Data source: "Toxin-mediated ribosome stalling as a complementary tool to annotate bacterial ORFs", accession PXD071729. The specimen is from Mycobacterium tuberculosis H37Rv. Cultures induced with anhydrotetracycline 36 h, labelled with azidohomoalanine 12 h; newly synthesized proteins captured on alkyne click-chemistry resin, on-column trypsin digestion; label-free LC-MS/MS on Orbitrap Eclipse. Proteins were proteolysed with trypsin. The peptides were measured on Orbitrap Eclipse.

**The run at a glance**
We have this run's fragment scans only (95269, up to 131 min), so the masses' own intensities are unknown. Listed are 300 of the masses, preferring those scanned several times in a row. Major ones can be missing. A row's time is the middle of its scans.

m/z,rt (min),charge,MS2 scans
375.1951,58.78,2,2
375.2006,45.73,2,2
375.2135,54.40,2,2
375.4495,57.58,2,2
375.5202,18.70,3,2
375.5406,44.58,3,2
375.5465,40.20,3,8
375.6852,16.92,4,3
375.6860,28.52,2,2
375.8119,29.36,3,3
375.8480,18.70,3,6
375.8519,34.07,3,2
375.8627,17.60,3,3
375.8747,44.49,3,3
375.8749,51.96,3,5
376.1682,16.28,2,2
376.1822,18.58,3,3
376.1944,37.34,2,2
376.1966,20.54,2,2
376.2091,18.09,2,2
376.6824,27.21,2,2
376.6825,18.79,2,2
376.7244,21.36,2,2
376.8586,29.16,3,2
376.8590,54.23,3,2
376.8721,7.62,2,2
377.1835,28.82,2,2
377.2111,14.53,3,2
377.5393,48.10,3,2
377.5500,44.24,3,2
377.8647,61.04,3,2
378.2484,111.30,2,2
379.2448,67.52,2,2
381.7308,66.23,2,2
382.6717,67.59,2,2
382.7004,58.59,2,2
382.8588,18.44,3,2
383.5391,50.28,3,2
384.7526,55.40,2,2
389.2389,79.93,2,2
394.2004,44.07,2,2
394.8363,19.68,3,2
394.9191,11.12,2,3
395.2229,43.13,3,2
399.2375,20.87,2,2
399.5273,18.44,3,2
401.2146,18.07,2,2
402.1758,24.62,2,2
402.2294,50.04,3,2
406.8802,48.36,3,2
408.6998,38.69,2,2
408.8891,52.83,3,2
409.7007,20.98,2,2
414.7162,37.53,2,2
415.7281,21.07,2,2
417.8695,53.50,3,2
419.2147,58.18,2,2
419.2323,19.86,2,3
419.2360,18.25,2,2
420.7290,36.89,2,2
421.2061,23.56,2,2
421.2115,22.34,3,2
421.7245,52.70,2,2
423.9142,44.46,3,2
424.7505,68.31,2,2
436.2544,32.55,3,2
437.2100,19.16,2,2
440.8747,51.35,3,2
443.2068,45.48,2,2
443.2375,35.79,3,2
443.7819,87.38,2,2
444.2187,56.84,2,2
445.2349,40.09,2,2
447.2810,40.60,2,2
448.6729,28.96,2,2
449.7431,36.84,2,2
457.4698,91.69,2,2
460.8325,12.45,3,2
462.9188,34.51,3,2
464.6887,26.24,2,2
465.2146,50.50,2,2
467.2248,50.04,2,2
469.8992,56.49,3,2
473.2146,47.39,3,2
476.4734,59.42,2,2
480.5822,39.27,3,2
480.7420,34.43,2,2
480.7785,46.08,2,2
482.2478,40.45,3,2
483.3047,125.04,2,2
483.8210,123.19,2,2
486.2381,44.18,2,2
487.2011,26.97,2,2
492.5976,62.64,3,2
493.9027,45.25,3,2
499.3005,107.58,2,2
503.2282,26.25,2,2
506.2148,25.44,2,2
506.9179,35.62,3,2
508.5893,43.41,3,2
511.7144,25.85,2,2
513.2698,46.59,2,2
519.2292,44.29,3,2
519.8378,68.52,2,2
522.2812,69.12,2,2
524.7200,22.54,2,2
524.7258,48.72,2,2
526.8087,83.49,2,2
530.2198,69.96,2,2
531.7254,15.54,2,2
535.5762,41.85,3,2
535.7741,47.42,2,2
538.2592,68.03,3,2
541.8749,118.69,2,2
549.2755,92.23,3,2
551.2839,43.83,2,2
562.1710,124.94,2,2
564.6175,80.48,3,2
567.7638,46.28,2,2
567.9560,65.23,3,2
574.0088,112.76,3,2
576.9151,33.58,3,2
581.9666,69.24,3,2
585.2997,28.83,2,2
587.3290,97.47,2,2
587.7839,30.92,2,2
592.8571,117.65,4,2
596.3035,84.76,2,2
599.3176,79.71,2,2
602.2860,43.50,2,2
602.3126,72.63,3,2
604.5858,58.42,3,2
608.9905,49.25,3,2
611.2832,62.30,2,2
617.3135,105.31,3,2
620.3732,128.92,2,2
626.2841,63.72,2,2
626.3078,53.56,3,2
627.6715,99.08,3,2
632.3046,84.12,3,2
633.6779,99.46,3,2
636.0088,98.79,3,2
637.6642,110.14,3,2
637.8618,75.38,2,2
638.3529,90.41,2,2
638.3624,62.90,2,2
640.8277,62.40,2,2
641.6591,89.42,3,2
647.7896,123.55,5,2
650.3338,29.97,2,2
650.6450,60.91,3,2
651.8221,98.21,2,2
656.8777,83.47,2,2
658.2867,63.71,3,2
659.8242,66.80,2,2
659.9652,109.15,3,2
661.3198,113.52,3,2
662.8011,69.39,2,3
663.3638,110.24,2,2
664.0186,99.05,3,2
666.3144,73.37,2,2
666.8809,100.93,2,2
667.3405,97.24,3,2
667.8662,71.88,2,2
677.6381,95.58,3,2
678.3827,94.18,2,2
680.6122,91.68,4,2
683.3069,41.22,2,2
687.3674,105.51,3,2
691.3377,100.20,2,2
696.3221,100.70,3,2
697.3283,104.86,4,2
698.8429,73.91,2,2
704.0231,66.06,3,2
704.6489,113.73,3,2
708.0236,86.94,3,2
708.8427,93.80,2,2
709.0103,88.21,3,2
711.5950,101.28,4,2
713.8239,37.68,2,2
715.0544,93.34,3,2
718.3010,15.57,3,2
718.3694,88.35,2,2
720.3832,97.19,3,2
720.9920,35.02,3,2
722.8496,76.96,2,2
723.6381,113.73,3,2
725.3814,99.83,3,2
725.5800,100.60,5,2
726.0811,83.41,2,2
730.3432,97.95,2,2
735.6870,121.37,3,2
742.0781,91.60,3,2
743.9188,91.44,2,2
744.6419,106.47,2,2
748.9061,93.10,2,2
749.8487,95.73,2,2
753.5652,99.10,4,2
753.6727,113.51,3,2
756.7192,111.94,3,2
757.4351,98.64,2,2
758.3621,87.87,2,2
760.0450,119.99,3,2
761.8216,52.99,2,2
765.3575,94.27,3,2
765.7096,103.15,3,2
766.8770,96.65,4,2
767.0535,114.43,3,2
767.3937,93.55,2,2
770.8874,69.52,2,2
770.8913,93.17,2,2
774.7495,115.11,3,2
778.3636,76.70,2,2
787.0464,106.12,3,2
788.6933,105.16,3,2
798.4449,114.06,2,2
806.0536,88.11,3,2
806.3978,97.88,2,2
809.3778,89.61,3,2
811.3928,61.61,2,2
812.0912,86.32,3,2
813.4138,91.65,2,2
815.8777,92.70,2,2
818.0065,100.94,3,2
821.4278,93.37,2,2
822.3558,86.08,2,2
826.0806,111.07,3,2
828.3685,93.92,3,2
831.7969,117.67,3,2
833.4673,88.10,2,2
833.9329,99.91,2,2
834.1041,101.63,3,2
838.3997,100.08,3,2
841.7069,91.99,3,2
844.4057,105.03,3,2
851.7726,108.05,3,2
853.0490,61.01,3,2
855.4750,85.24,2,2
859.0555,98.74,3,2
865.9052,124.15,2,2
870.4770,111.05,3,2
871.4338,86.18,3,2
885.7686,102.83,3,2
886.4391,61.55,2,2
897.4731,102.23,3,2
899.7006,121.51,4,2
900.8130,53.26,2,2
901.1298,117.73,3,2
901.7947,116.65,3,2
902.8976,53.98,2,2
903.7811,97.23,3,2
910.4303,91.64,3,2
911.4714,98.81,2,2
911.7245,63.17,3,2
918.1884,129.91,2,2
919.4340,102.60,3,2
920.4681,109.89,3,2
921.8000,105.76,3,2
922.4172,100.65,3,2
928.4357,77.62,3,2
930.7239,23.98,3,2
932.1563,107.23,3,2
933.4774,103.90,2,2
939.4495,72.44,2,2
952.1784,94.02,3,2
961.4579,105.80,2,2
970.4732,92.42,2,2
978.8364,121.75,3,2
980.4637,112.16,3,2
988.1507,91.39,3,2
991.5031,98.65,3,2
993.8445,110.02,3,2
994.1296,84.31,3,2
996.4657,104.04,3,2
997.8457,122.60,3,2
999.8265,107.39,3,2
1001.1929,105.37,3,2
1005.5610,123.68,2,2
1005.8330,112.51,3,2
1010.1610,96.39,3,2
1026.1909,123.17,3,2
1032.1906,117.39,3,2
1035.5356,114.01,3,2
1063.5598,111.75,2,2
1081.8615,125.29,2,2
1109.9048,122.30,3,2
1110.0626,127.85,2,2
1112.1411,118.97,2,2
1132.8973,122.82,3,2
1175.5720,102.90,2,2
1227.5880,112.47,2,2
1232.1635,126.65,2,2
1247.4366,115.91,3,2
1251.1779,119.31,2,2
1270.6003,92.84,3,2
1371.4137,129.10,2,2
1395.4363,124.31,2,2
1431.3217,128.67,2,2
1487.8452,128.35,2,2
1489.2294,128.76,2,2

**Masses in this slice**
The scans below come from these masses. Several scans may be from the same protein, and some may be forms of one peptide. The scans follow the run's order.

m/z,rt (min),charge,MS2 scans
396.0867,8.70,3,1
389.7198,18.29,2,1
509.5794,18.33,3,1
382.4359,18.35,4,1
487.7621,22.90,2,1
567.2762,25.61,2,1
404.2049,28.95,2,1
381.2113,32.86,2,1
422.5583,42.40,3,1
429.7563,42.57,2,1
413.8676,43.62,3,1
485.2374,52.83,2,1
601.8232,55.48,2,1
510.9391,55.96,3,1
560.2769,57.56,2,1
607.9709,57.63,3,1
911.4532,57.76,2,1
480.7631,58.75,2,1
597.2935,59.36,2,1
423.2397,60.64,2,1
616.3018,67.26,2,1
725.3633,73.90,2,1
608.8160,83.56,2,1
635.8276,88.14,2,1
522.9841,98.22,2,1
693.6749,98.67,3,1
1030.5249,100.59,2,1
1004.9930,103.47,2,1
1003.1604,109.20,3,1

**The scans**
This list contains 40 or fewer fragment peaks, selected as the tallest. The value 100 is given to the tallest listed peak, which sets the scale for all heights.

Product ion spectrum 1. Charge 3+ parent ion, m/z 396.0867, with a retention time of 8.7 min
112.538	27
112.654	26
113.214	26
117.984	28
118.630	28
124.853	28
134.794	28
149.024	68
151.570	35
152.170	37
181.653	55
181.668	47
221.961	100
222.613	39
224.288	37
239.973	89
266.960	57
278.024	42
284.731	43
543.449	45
Explained peaks: -
Interpretation: unassigned

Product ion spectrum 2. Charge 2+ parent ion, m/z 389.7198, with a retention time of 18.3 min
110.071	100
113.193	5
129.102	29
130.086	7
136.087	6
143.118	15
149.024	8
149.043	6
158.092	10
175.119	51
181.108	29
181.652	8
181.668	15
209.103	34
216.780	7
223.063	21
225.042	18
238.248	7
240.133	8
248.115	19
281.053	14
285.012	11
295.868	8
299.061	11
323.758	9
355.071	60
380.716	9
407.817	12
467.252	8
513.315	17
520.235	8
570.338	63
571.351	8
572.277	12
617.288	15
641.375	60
Explained peaks: 110.07: immonium H | 158.09: y1-NH3 | 175.12: y1 | 181.11: a2 | 209.10: b2 | 240.13: int. PAA | 248.12: b3-H2O | 380.72: p-H2O++ | 513.32: y5 | 570.34: y6 | 641.38: y7
Interpretation: HAGPAAVR
Chance of being right: 0.99

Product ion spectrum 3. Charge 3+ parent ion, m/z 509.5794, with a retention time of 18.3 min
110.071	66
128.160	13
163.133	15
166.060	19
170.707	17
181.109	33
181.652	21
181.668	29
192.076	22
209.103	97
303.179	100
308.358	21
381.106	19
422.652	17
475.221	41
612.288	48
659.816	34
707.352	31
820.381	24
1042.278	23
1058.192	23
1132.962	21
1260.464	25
Explained peaks: 110.07: immonium H | 181.11: a2 | 209.10: b2 | 303.18: y2 | 475.22: y4 | 612.29: y5 | 659.82: y12++ | 707.35: b7 | 820.38: y7
Interpretation: AHAQADLAHHGDQR
Chance of being right: 0.90

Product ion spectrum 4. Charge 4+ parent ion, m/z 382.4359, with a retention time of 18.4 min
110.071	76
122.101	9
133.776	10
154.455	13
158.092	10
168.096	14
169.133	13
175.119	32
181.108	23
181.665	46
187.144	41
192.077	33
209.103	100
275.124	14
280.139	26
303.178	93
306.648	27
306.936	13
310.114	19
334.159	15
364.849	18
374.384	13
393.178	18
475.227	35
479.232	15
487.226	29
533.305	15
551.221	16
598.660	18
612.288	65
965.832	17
The same neutral mass as scan 3, in a different charge state and at about the same time. Shared peaks include scan 3's b2, y2, y4 and y5.
Explained peaks: 110.07: immonium H | 158.09: y1-NH3 | 175.12: y1 | 181.11: a2 | 209.10: b2 | 275.12: int. HH | 280.14: b3 | 303.18: y2 | 306.65: y5++ | 310.11: int. HGD | 475.23: y4 | 479.23: b5 | 612.29: y5
Interpretation: AHAQADLAHHGDQR
Chance of being right: 0.99

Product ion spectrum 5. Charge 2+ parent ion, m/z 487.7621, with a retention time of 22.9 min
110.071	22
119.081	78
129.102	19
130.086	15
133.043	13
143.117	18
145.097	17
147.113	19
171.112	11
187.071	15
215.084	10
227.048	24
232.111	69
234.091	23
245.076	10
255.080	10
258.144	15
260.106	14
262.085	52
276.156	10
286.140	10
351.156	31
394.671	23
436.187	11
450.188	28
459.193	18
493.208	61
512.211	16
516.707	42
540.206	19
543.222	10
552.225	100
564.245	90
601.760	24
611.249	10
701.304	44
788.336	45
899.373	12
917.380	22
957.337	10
Explained peaks: -
Interpretation: no confident match
A peptide near this m/z would explain some peaks: TC[Carbamidomethyl]VADESHAGC[Carbamidomethyl]EK (3+), giving 147.11: y1 | 262.09: b2 | 276.16: y2 | 436.19: y3 | 493.21: y4 | 564.25: y5 | 701.30: y6 | 788.34: y7 | 917.38: y8

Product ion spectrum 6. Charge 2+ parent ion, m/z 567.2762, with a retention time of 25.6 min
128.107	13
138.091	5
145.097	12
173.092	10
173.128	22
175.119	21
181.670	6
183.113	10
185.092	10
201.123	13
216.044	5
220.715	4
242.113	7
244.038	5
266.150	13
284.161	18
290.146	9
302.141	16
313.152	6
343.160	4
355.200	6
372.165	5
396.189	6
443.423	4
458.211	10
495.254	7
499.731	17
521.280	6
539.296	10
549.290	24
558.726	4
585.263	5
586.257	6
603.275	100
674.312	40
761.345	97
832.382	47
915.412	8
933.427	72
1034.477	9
Explained peaks: 145.10: int. TA-CO | 173.09: int. TA | 173.13: a2 | 175.12: y1 | 183.11: b2-H2O | 185.09: int. PS | 201.12: b2 | 284.16: b3-H2O | 290.15: y2 | 302.14: y5++ | 343.16: int. SAPS | 355.20: b4-H2O | 458.21: y9-H2O++ | 585.26: y5-H2O | 603.28: y5 | 674.31: y6 | 761.35: y7 | 832.38: y8 | 915.41: y9-H2O | 933.43: y9 | 1034.48: y10
Interpretation: VTTASAPSEDR
Chance of being right: 0.99

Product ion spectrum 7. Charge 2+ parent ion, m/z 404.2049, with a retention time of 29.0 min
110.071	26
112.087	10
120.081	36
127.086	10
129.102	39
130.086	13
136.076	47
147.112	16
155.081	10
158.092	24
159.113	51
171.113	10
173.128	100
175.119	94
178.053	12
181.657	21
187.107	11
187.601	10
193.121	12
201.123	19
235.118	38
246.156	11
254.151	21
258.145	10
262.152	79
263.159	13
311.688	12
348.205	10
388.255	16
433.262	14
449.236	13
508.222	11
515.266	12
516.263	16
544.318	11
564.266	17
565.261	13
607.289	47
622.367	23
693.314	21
Explained peaks: 112.09: immonium R-NH3 | 158.09: y1-NH3 | 173.13: a2 | 175.12: y1 | 201.12: b2 | 262.15: y2 | 508.22: y4 | 607.29: y5
Interpretation: TVVMDSR
Chance of being right: 0.95

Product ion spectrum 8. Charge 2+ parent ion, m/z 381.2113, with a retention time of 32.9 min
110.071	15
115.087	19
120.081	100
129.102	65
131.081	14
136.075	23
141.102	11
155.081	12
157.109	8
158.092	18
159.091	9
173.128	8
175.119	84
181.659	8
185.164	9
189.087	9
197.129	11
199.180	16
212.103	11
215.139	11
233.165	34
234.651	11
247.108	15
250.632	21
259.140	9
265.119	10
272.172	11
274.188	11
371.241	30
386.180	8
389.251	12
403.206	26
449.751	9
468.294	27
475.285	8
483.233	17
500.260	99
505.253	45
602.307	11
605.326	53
Explained peaks: 129.10: a2 | 157.11: y1-H2O | 158.09: y1-NH3 | 175.12: y1 | 259.14: y2-NH3 | 371.24: y3-H2O | 389.25: y3 | 605.33: y5
Interpretation: GVSELTR
Chance of being right: 0.90

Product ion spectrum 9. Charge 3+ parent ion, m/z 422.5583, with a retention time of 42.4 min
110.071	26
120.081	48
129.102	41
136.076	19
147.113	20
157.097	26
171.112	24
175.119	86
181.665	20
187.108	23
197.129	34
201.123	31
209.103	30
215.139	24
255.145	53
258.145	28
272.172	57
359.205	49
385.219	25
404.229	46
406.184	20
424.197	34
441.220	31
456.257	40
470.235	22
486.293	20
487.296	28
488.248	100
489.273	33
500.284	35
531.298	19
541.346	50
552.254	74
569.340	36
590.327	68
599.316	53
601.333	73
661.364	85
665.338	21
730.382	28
Explained peaks: 110.07: immonium H | 175.12: y1 | 209.10: b2 | 255.15: y2-NH3 | 272.17: y2 | 359.21: y3 | 406.18: b5-H2O | 424.20: b5 | 470.24: y4-H2O | 488.25: y4 | 552.25: b6 | 601.33: y5 | 665.34: b7
Interpretation: AHGSAQLLESPR
Chance of being right: 0.99

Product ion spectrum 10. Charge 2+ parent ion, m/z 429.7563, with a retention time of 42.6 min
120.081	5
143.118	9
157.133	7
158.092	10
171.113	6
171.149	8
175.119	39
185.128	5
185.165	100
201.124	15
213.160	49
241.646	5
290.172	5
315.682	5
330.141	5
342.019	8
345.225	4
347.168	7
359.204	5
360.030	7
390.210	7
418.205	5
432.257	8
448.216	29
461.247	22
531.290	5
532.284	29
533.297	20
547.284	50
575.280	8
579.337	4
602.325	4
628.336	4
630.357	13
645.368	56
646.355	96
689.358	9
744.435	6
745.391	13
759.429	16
Explained peaks: 158.09: y1-NH3 | 175.12: y1 | 185.17: a2 | 201.12: int. VT | 213.16: b2 | 330.14: y3-NH3 | 347.17: y3 | 448.22: y4 | 547.28: y5 | 628.34: y6-H2O | 646.36: y6 | 759.43: y7
Interpretation: VLVVTGDR
Chance of being right: 0.99

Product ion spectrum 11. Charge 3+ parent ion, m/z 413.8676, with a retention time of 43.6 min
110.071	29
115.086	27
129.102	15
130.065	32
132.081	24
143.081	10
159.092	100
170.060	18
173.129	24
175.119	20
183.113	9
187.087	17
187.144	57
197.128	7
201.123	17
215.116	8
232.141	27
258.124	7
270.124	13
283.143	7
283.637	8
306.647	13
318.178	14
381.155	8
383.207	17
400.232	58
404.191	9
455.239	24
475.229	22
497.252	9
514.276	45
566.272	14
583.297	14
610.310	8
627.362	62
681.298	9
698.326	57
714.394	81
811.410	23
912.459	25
Explained peaks: 110.07: immonium H | 159.09: immonium W | 175.12: y1 | 215.12: y2-NH3 | 232.14: y2 | 306.65: y6++ | 381.16: int. HAGD | 400.23: a3 | 404.19: y4 | 475.23: y5 | 610.31: b5-H2O
Interpretation: QWLAEHAGDGR
Chance of being right: 0.99
Further peaks fit a co-eluting peptide: AAWTIDQHGNK (3+), giving 143.08: b2 | 318.18: y3 | 455.24: y4 | 583.30: y5 | 698.33: y6 | 811.41: y7 | 912.46: y8

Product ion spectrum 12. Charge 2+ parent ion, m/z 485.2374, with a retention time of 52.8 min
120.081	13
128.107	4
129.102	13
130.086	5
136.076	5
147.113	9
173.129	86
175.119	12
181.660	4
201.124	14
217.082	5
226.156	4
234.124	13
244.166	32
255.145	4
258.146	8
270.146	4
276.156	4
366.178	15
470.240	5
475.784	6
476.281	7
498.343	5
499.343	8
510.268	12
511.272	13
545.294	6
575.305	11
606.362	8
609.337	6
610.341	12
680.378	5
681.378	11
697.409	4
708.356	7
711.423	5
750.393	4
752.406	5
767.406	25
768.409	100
Explained peaks: 120.08: immonium F | 129.10: y1-H2O | 130.09: y1-NH3 | 136.08: immonium Y | 147.11: y1 | 226.16: y2-H2O | 234.12: a2 | 244.17: y2 | 545.29: y5 | 708.36: y6
Interpretation: NFYSVDPK
Chance of being right: 0.98
Further peaks fit a co-eluting peptide: TVSAVFTSR (2+), giving 175.12: y1 | 201.12: b2 | 510.27: y4 | 609.34: y5 | 680.38: y6 | 767.41: y7

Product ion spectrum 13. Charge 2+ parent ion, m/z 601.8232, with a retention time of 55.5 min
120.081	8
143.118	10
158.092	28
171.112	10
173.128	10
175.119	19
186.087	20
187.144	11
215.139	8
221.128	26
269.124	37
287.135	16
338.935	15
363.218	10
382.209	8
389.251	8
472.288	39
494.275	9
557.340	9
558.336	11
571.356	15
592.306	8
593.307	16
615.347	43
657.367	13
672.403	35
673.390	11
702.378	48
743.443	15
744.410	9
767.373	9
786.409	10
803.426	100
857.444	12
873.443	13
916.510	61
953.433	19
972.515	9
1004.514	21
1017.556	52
Explained peaks: 158.09: a2 | 175.12: y1 | 186.09: b2 | 187.14: int. TL-CO | 215.14: int. TL | 269.12: b3-H2O | 287.14: b3 | 382.21: b4-H2O | 389.25: y3 | 593.31: p-NH3++ | 615.35: y5 | 702.38: y6 | 803.43: y7 | 916.51: y8 | 1017.56: y9
Interpretation: NATLTSPELTR
Chance of being right: 0.99
Further peaks fit a co-eluting peptide: QAFAEAGIGPSR (2+), giving 657.37: y7 | 786.41: y8 | 857.44: y9 | 1004.51: y10

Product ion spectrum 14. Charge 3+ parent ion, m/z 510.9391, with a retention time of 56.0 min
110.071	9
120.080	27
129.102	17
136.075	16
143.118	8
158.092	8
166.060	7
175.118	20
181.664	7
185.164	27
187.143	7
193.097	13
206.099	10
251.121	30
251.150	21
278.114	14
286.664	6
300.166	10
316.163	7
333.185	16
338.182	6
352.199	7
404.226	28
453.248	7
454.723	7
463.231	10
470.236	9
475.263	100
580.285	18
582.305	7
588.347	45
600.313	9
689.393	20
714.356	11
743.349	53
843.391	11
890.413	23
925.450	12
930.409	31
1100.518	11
Explained peaks: 110.07: immonium H | 120.08: immonium F | 158.09: y1-NH3 | 175.12: y1 | 251.15: b2 | 316.16: y3-NH3 | 333.19: y3 | 352.20: b3 | 404.23: y4 | 453.25: b4 | 463.23: b8-H2O++ | 475.26: y5 | 582.31: b5-H2O | 588.35: y6 | 600.31: b5 | 689.39: y7 | 714.36: b6 | 925.45: b8-H2O
Interpretation: IHTTFNQTIAATGR
Chance of being right: 0.99

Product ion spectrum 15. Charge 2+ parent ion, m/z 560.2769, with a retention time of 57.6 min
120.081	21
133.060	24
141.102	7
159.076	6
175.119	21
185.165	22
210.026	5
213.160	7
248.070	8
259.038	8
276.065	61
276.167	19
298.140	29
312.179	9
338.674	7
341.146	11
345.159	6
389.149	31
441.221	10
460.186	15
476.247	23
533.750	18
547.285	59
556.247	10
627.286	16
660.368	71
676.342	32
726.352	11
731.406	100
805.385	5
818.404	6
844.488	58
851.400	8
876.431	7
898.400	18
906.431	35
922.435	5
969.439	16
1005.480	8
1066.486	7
Explained peaks: 175.12: y1 | 248.07: a2 | 276.07: b2 | 276.17: y2 | 345.16: int. C[Carbamidomethyl]LA | 389.15: b3 | 460.19: b4 | 476.25: y4 | 547.29: y5 | 660.37: y6 | 731.41: y7 | 844.49: y8
Interpretation: DC[Carbamidomethyl]LALAAETR
Chance of being right: 0.99

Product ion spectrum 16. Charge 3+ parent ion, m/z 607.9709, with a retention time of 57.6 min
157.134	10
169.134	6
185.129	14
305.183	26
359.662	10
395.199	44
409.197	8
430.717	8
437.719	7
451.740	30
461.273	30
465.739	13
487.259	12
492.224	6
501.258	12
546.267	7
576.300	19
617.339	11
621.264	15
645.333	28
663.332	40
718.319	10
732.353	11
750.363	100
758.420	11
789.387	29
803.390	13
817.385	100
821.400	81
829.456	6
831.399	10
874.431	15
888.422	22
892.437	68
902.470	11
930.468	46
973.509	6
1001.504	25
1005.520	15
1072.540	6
Explained peaks: 157.13: int. LA-CO | 185.13: int. LA | 305.18: y3 | 359.66: b6++ | 409.20: b7++ | 437.72: y10-H2O++ | 461.27: y5 | 465.74: b8++ | 492.22: b4 | 501.26: b9++ | 546.27: int. YREP | 576.30: y6 | 621.26: b5 | 663.33: y7 | 718.32: b6 | 732.35: y8-H2O | 750.36: y8 | 789.39: a7 | 803.39: y9-H2O | 817.39: b7 | 821.40: y9 | 874.43: y10-H2O | 892.44: y10 | 902.47: a8 | 930.47: b8 | 973.51: a9 | 1001.50: b9 | 1005.52: y11 | 1072.54: b10
Interpretation: GDYREPVLAASSDGVGTK
Chance of being right: 0.99

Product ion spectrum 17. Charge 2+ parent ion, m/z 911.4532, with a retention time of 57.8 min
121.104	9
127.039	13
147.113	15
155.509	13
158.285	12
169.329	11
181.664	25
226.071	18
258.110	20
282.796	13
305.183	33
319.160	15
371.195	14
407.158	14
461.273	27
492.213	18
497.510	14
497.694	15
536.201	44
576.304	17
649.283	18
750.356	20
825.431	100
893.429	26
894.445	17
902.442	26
Same neutral mass as scan 16, in a different charge state and at about the same time. The peaks in common include that scan's y3, y5, y6 and y8.
Explained peaks: 147.11: y1 | 305.18: y3 | 461.27: y5 | 576.30: y6 | 750.36: y8 | 825.43: y16++ | 902.44: p-H2O++
Interpretation: GDYREPVLAASSDGVGTK
Chance of being right: 0.90

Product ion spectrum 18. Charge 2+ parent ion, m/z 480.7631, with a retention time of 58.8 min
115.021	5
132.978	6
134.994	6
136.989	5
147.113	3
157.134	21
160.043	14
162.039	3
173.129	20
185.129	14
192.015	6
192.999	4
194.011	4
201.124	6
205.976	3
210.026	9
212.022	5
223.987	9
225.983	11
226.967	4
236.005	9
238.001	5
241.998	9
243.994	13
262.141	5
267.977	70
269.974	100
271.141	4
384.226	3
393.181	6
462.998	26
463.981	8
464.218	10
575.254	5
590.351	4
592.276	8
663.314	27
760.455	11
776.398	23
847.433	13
Explained peaks: 147.11: y1 | 157.13: a2 | 185.13: b2 | 262.14: y2 | 271.14: int. AQA | 384.23: int. AIAQ | 393.18: y3 | 464.22: y4 | 575.25: y5-NH3 | 592.28: y5 | 663.31: y6 | 776.40: y7 | 847.43: y8
Interpretation: LAIAQAMDK
Chance of being right: 0.99

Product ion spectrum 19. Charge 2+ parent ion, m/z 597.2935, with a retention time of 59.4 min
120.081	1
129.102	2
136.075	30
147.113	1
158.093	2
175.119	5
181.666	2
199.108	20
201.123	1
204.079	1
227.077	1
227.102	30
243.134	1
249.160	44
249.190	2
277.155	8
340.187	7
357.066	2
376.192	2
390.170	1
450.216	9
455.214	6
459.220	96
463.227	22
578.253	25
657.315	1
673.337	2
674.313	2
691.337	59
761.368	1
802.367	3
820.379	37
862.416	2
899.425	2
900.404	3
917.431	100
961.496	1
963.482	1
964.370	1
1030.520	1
Explained peaks: 136.08: immonium Y | 158.09: y1-NH3 | 175.12: y1 | 199.11: int. PE-CO | 227.10: int. PE | 243.13: int. EL | 249.16: a2 | 277.16: b2 | 340.19: int. LPE | 376.19: y3 | 450.22: y8-H2O++ | 455.21: int. PELD | 459.22: y8++ | 463.23: y4 | 578.25: y5 | 674.31: y6-NH3 | 691.34: y6 | 802.37: y7-H2O | 820.38: y7 | 899.43: y8-H2O | 900.40: y8-NH3 | 917.43: y8 | 1030.52: y9
Interpretation: YLPELDSSNR
Chance of being right: 0.99

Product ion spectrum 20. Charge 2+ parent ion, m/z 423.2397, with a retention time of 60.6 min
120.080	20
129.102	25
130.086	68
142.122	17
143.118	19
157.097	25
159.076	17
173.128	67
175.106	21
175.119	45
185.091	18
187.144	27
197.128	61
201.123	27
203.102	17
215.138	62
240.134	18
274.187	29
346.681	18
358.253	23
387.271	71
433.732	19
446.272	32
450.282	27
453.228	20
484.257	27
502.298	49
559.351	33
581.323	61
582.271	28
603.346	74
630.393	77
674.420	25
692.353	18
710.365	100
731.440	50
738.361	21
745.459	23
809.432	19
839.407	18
Explained peaks: 175.12: y1 | 215.14: a2 | 274.19: y2 | 387.27: y3 | 502.30: y4 | 603.35: y5
Interpretation: ELTDLVR
Chance of being right: 0.99

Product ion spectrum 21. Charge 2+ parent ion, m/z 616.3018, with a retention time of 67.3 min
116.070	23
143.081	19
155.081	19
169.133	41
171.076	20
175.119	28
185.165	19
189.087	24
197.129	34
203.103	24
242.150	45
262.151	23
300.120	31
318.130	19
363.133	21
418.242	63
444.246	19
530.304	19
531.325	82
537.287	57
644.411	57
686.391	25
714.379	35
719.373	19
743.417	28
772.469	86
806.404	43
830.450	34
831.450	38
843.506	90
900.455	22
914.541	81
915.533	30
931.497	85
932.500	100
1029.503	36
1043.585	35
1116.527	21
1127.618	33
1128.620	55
Explained peaks: 116.07: y1 | 203.10: y2 | 714.38: b6 | 900.46: b7 | 1029.50: b8 | 1116.53: b9
Interpretation: RLESEVWESP
Chance of being right: 0.90
Further peaks fit a co-eluting peptide: TSEAAQILGVSR (2+), giving 175.12: y1 | 189.09: b2 | 262.15: y2 | 318.13: b3 | 418.24: y4 | 531.33: y5 | 644.41: y6 | 772.47: y7 | 843.51: y8 | 914.54: y9 | 1043.59: y10

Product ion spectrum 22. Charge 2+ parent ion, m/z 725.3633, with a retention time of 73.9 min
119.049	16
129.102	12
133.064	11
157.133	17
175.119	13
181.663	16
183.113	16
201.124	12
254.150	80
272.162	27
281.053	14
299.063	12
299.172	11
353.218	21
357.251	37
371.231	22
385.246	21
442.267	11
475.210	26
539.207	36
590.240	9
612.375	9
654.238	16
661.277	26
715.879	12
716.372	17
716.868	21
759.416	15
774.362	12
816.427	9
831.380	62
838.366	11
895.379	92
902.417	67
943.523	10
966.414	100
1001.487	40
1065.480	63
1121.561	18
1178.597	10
Explained peaks: 175.12: y1 | 183.11: b2-H2O | 201.12: b2 | 254.15: b3-H2O | 272.16: b3 | 357.25: a4 | 371.23: int. SAIV | 385.25: b4 | 475.21: y4-CH4SO | 539.21: y4 | 590.24: y5-CH4SO | 612.38: b7 | 654.24: y5 | 661.28: y6-CH4SO | 774.36: y7-CH4SO | 831.38: y8-CH4SO | 838.37: y7 | 895.38: y8 | 902.42: y9-CH4SO | 966.41: y9 | 1001.49: y10-CH4SO | 1065.48: y10
Interpretation: LSAIVAGIADGC[Carbamidomethyl]M[Oxidation]R
Chance of being right: 0.99

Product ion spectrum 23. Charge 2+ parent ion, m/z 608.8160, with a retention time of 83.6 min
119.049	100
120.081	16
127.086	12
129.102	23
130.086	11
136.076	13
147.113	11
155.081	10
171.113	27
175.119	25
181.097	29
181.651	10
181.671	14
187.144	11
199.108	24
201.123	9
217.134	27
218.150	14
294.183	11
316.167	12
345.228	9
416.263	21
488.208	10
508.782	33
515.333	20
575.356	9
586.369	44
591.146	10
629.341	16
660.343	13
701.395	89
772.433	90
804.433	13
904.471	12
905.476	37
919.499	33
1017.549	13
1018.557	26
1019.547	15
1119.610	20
Explained peaks: -
Interpretation: no confident match

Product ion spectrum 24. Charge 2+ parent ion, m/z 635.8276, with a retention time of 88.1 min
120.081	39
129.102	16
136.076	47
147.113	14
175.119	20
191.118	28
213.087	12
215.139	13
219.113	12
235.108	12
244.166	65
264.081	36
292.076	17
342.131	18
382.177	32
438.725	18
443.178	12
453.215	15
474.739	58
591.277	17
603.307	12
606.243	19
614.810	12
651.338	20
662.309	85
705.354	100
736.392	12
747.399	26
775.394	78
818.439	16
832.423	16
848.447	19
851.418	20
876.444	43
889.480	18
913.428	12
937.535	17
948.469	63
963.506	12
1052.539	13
Explained peaks: 120.08: immonium F | 129.10: y1-H2O | 136.08: immonium Y | 147.11: y1 | 191.12: a2 | 219.11: b2 | 382.18: b3 | 453.22: b4 | 591.28: y5-NH3 | 705.35: y6 | 818.44: y7 | 889.48: y8 | 1052.54: y9
Interpretation: AFYALPAENFK
Chance of being right: 0.99

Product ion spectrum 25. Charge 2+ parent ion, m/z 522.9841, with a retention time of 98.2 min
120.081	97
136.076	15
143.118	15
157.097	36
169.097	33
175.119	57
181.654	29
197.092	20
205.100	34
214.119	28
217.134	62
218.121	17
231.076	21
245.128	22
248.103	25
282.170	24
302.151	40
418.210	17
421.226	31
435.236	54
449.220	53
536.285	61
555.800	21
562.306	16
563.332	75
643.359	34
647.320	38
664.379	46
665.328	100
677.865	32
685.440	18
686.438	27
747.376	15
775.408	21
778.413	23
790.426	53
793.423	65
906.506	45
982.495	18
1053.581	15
Explained peaks: -
Interpretation: no peptide assigned

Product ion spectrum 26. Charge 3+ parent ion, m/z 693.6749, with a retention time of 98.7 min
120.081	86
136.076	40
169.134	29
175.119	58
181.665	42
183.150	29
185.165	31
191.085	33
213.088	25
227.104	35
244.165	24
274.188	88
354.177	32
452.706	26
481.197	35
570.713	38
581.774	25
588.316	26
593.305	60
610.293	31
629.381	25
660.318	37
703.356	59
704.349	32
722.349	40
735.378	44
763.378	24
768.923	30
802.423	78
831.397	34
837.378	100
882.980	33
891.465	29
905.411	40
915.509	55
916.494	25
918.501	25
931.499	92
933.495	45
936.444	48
Explained peaks: 120.08: immonium F | 175.12: y1 | 274.19: y2 | 581.77: y10++ | 593.31: y5 | 722.35: y6 | 837.38: y7 | 936.44: y8
Interpretation: LFDTLAAAGGPEVDEGFDVR
Chance of being right: 0.90

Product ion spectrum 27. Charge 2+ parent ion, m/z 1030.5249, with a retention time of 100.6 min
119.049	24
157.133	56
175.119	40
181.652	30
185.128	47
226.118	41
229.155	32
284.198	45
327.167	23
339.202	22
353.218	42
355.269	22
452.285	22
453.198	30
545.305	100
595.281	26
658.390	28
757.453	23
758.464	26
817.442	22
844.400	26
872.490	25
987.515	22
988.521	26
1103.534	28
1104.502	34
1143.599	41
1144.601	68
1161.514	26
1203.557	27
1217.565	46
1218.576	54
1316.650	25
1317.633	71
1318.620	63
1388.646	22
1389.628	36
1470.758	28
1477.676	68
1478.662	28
Explained peaks: 175.12: y1 | 284.20: b3 | 452.29: b5-H2O | 545.31: y5 | 658.39: y6 | 757.45: y7 | 872.49: y8 | 987.52: y9 | 988.52: y9 isotope | 1217.57: y11 | 1218.58: y11 isotope | 1316.65: y12
Interpretation: IGLVSIC[Carbamidomethyl]VDDDDVLPTATR selected as M+1
Chance of being right: 0.99

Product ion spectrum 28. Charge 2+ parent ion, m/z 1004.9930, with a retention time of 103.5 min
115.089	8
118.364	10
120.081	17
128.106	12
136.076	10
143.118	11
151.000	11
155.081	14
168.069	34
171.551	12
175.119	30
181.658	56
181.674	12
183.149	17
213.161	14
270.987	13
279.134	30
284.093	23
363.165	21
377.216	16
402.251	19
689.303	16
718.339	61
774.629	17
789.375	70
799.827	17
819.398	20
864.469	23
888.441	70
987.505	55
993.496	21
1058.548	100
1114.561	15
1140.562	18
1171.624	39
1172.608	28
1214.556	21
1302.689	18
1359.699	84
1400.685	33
Explained peaks: 120.08: immonium F | 175.12: y1 | 363.17: b3 | 377.22: y3 | 689.30: b7-H2O | 718.34: y6 | 789.38: y7 | 888.44: y8 | 987.51: y9 | 1058.55: y10 | 1171.62: y11 | 1302.69: y12 | 1359.70: y13
Interpretation: TFNMGVGMIAVVAPEDTTR
Chance of being right: 0.99

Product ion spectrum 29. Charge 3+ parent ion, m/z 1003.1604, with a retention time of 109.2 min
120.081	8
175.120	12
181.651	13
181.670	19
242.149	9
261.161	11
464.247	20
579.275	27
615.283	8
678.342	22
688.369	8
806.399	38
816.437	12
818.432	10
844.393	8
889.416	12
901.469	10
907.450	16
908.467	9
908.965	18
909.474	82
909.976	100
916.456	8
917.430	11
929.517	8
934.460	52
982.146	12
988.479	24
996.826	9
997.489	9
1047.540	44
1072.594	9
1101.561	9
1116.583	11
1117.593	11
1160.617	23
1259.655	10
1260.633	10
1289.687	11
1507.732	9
Explained peaks: -
Interpretation: no peptide assigned

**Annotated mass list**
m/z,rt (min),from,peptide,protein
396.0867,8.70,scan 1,unknown,-
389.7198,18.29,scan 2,HAGPAAVR,ipdE2
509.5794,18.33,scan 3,AHAQADLAHHGDQR,cobN
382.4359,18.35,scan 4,AHAQADLAHHGDQR,cobN
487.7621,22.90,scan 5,unknown,-
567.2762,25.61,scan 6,VTTASAPSEDR,polA
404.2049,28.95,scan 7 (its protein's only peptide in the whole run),TVVMDSR,ldtA (rests on one peptide)
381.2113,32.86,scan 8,GVSELTR,polA
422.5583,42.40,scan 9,AHGSAQLLESPR,ipdE2
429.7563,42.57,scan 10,VLVVTGDR,polA
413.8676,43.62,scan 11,QWLAEHAGDGR,polA
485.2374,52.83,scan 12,NFYSVDPK,cobN
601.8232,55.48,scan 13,NATLTSPELTR,DUF7455 domain-containing protein (A0A2I7WAC2)
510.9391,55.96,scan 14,IHTTFNQTIAATGR,polA
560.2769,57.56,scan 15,DC[Carbamidomethyl]LALAAETR,purM
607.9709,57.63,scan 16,GDYREPVLAASSDGVGTK,purM
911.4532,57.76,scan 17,GDYREPVLAASSDGVGTK,purM
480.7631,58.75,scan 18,LAIAQAMDK,purM
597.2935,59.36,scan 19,YLPELDSSNR,polA
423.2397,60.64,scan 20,ELTDLVR,polA
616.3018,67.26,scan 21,RLESEVWESP,ipdE2
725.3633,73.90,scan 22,LSAIVAGIADGC[Carbamidomethyl]M[Oxidation]R,purM
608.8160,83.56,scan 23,unknown,-
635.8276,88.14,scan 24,AFYALPAENFK,polA
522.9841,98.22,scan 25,unknown,-
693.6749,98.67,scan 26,LFDTLAAAGGPEVDEGFDVR,polA
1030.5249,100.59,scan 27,IGLVSIC[Carbamidomethyl]VDDDDVLPTATR selected as M+1,echA15
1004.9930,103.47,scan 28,TFNMGVGMIAVVAPEDTTR,purM
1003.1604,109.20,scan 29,unknown,-

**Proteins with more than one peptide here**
- Scans 2, 9 and 21: 3 peptides of Acyl-CoA dehydrogenase IpdE2 (ipdE2, I6YCF5). These scans cover residues 21-28, 293-304 and 309-318 of its 318 residues.
- Scans 3, 4 and 12: 2 peptides of Cobalamin biosynthesis protein CobN (cobN, O53498). These scans cover residues 805-812 and 940-953 of its 1194 residues.
- Scans 6, 8, 10, 11, 14, 19, 20, 24 and 26: 9 peptides of DNA polymerase I (polA, P9WNU5). These scans cover residues 2-12, 29-39, 142-149, 167-173, 255-261, 298-317, 328-338, 629-642 and 799-808 of its 904 residues.
- Scans 15, 16, 17, 18, 22 and 28: 5 peptides of Phosphoribosylformylglycinamidine cyclo-ligase (purM, I6Y4V6). These scans cover residues 63-89, 129-142, 244-253 and 309-327 of its 364 residues.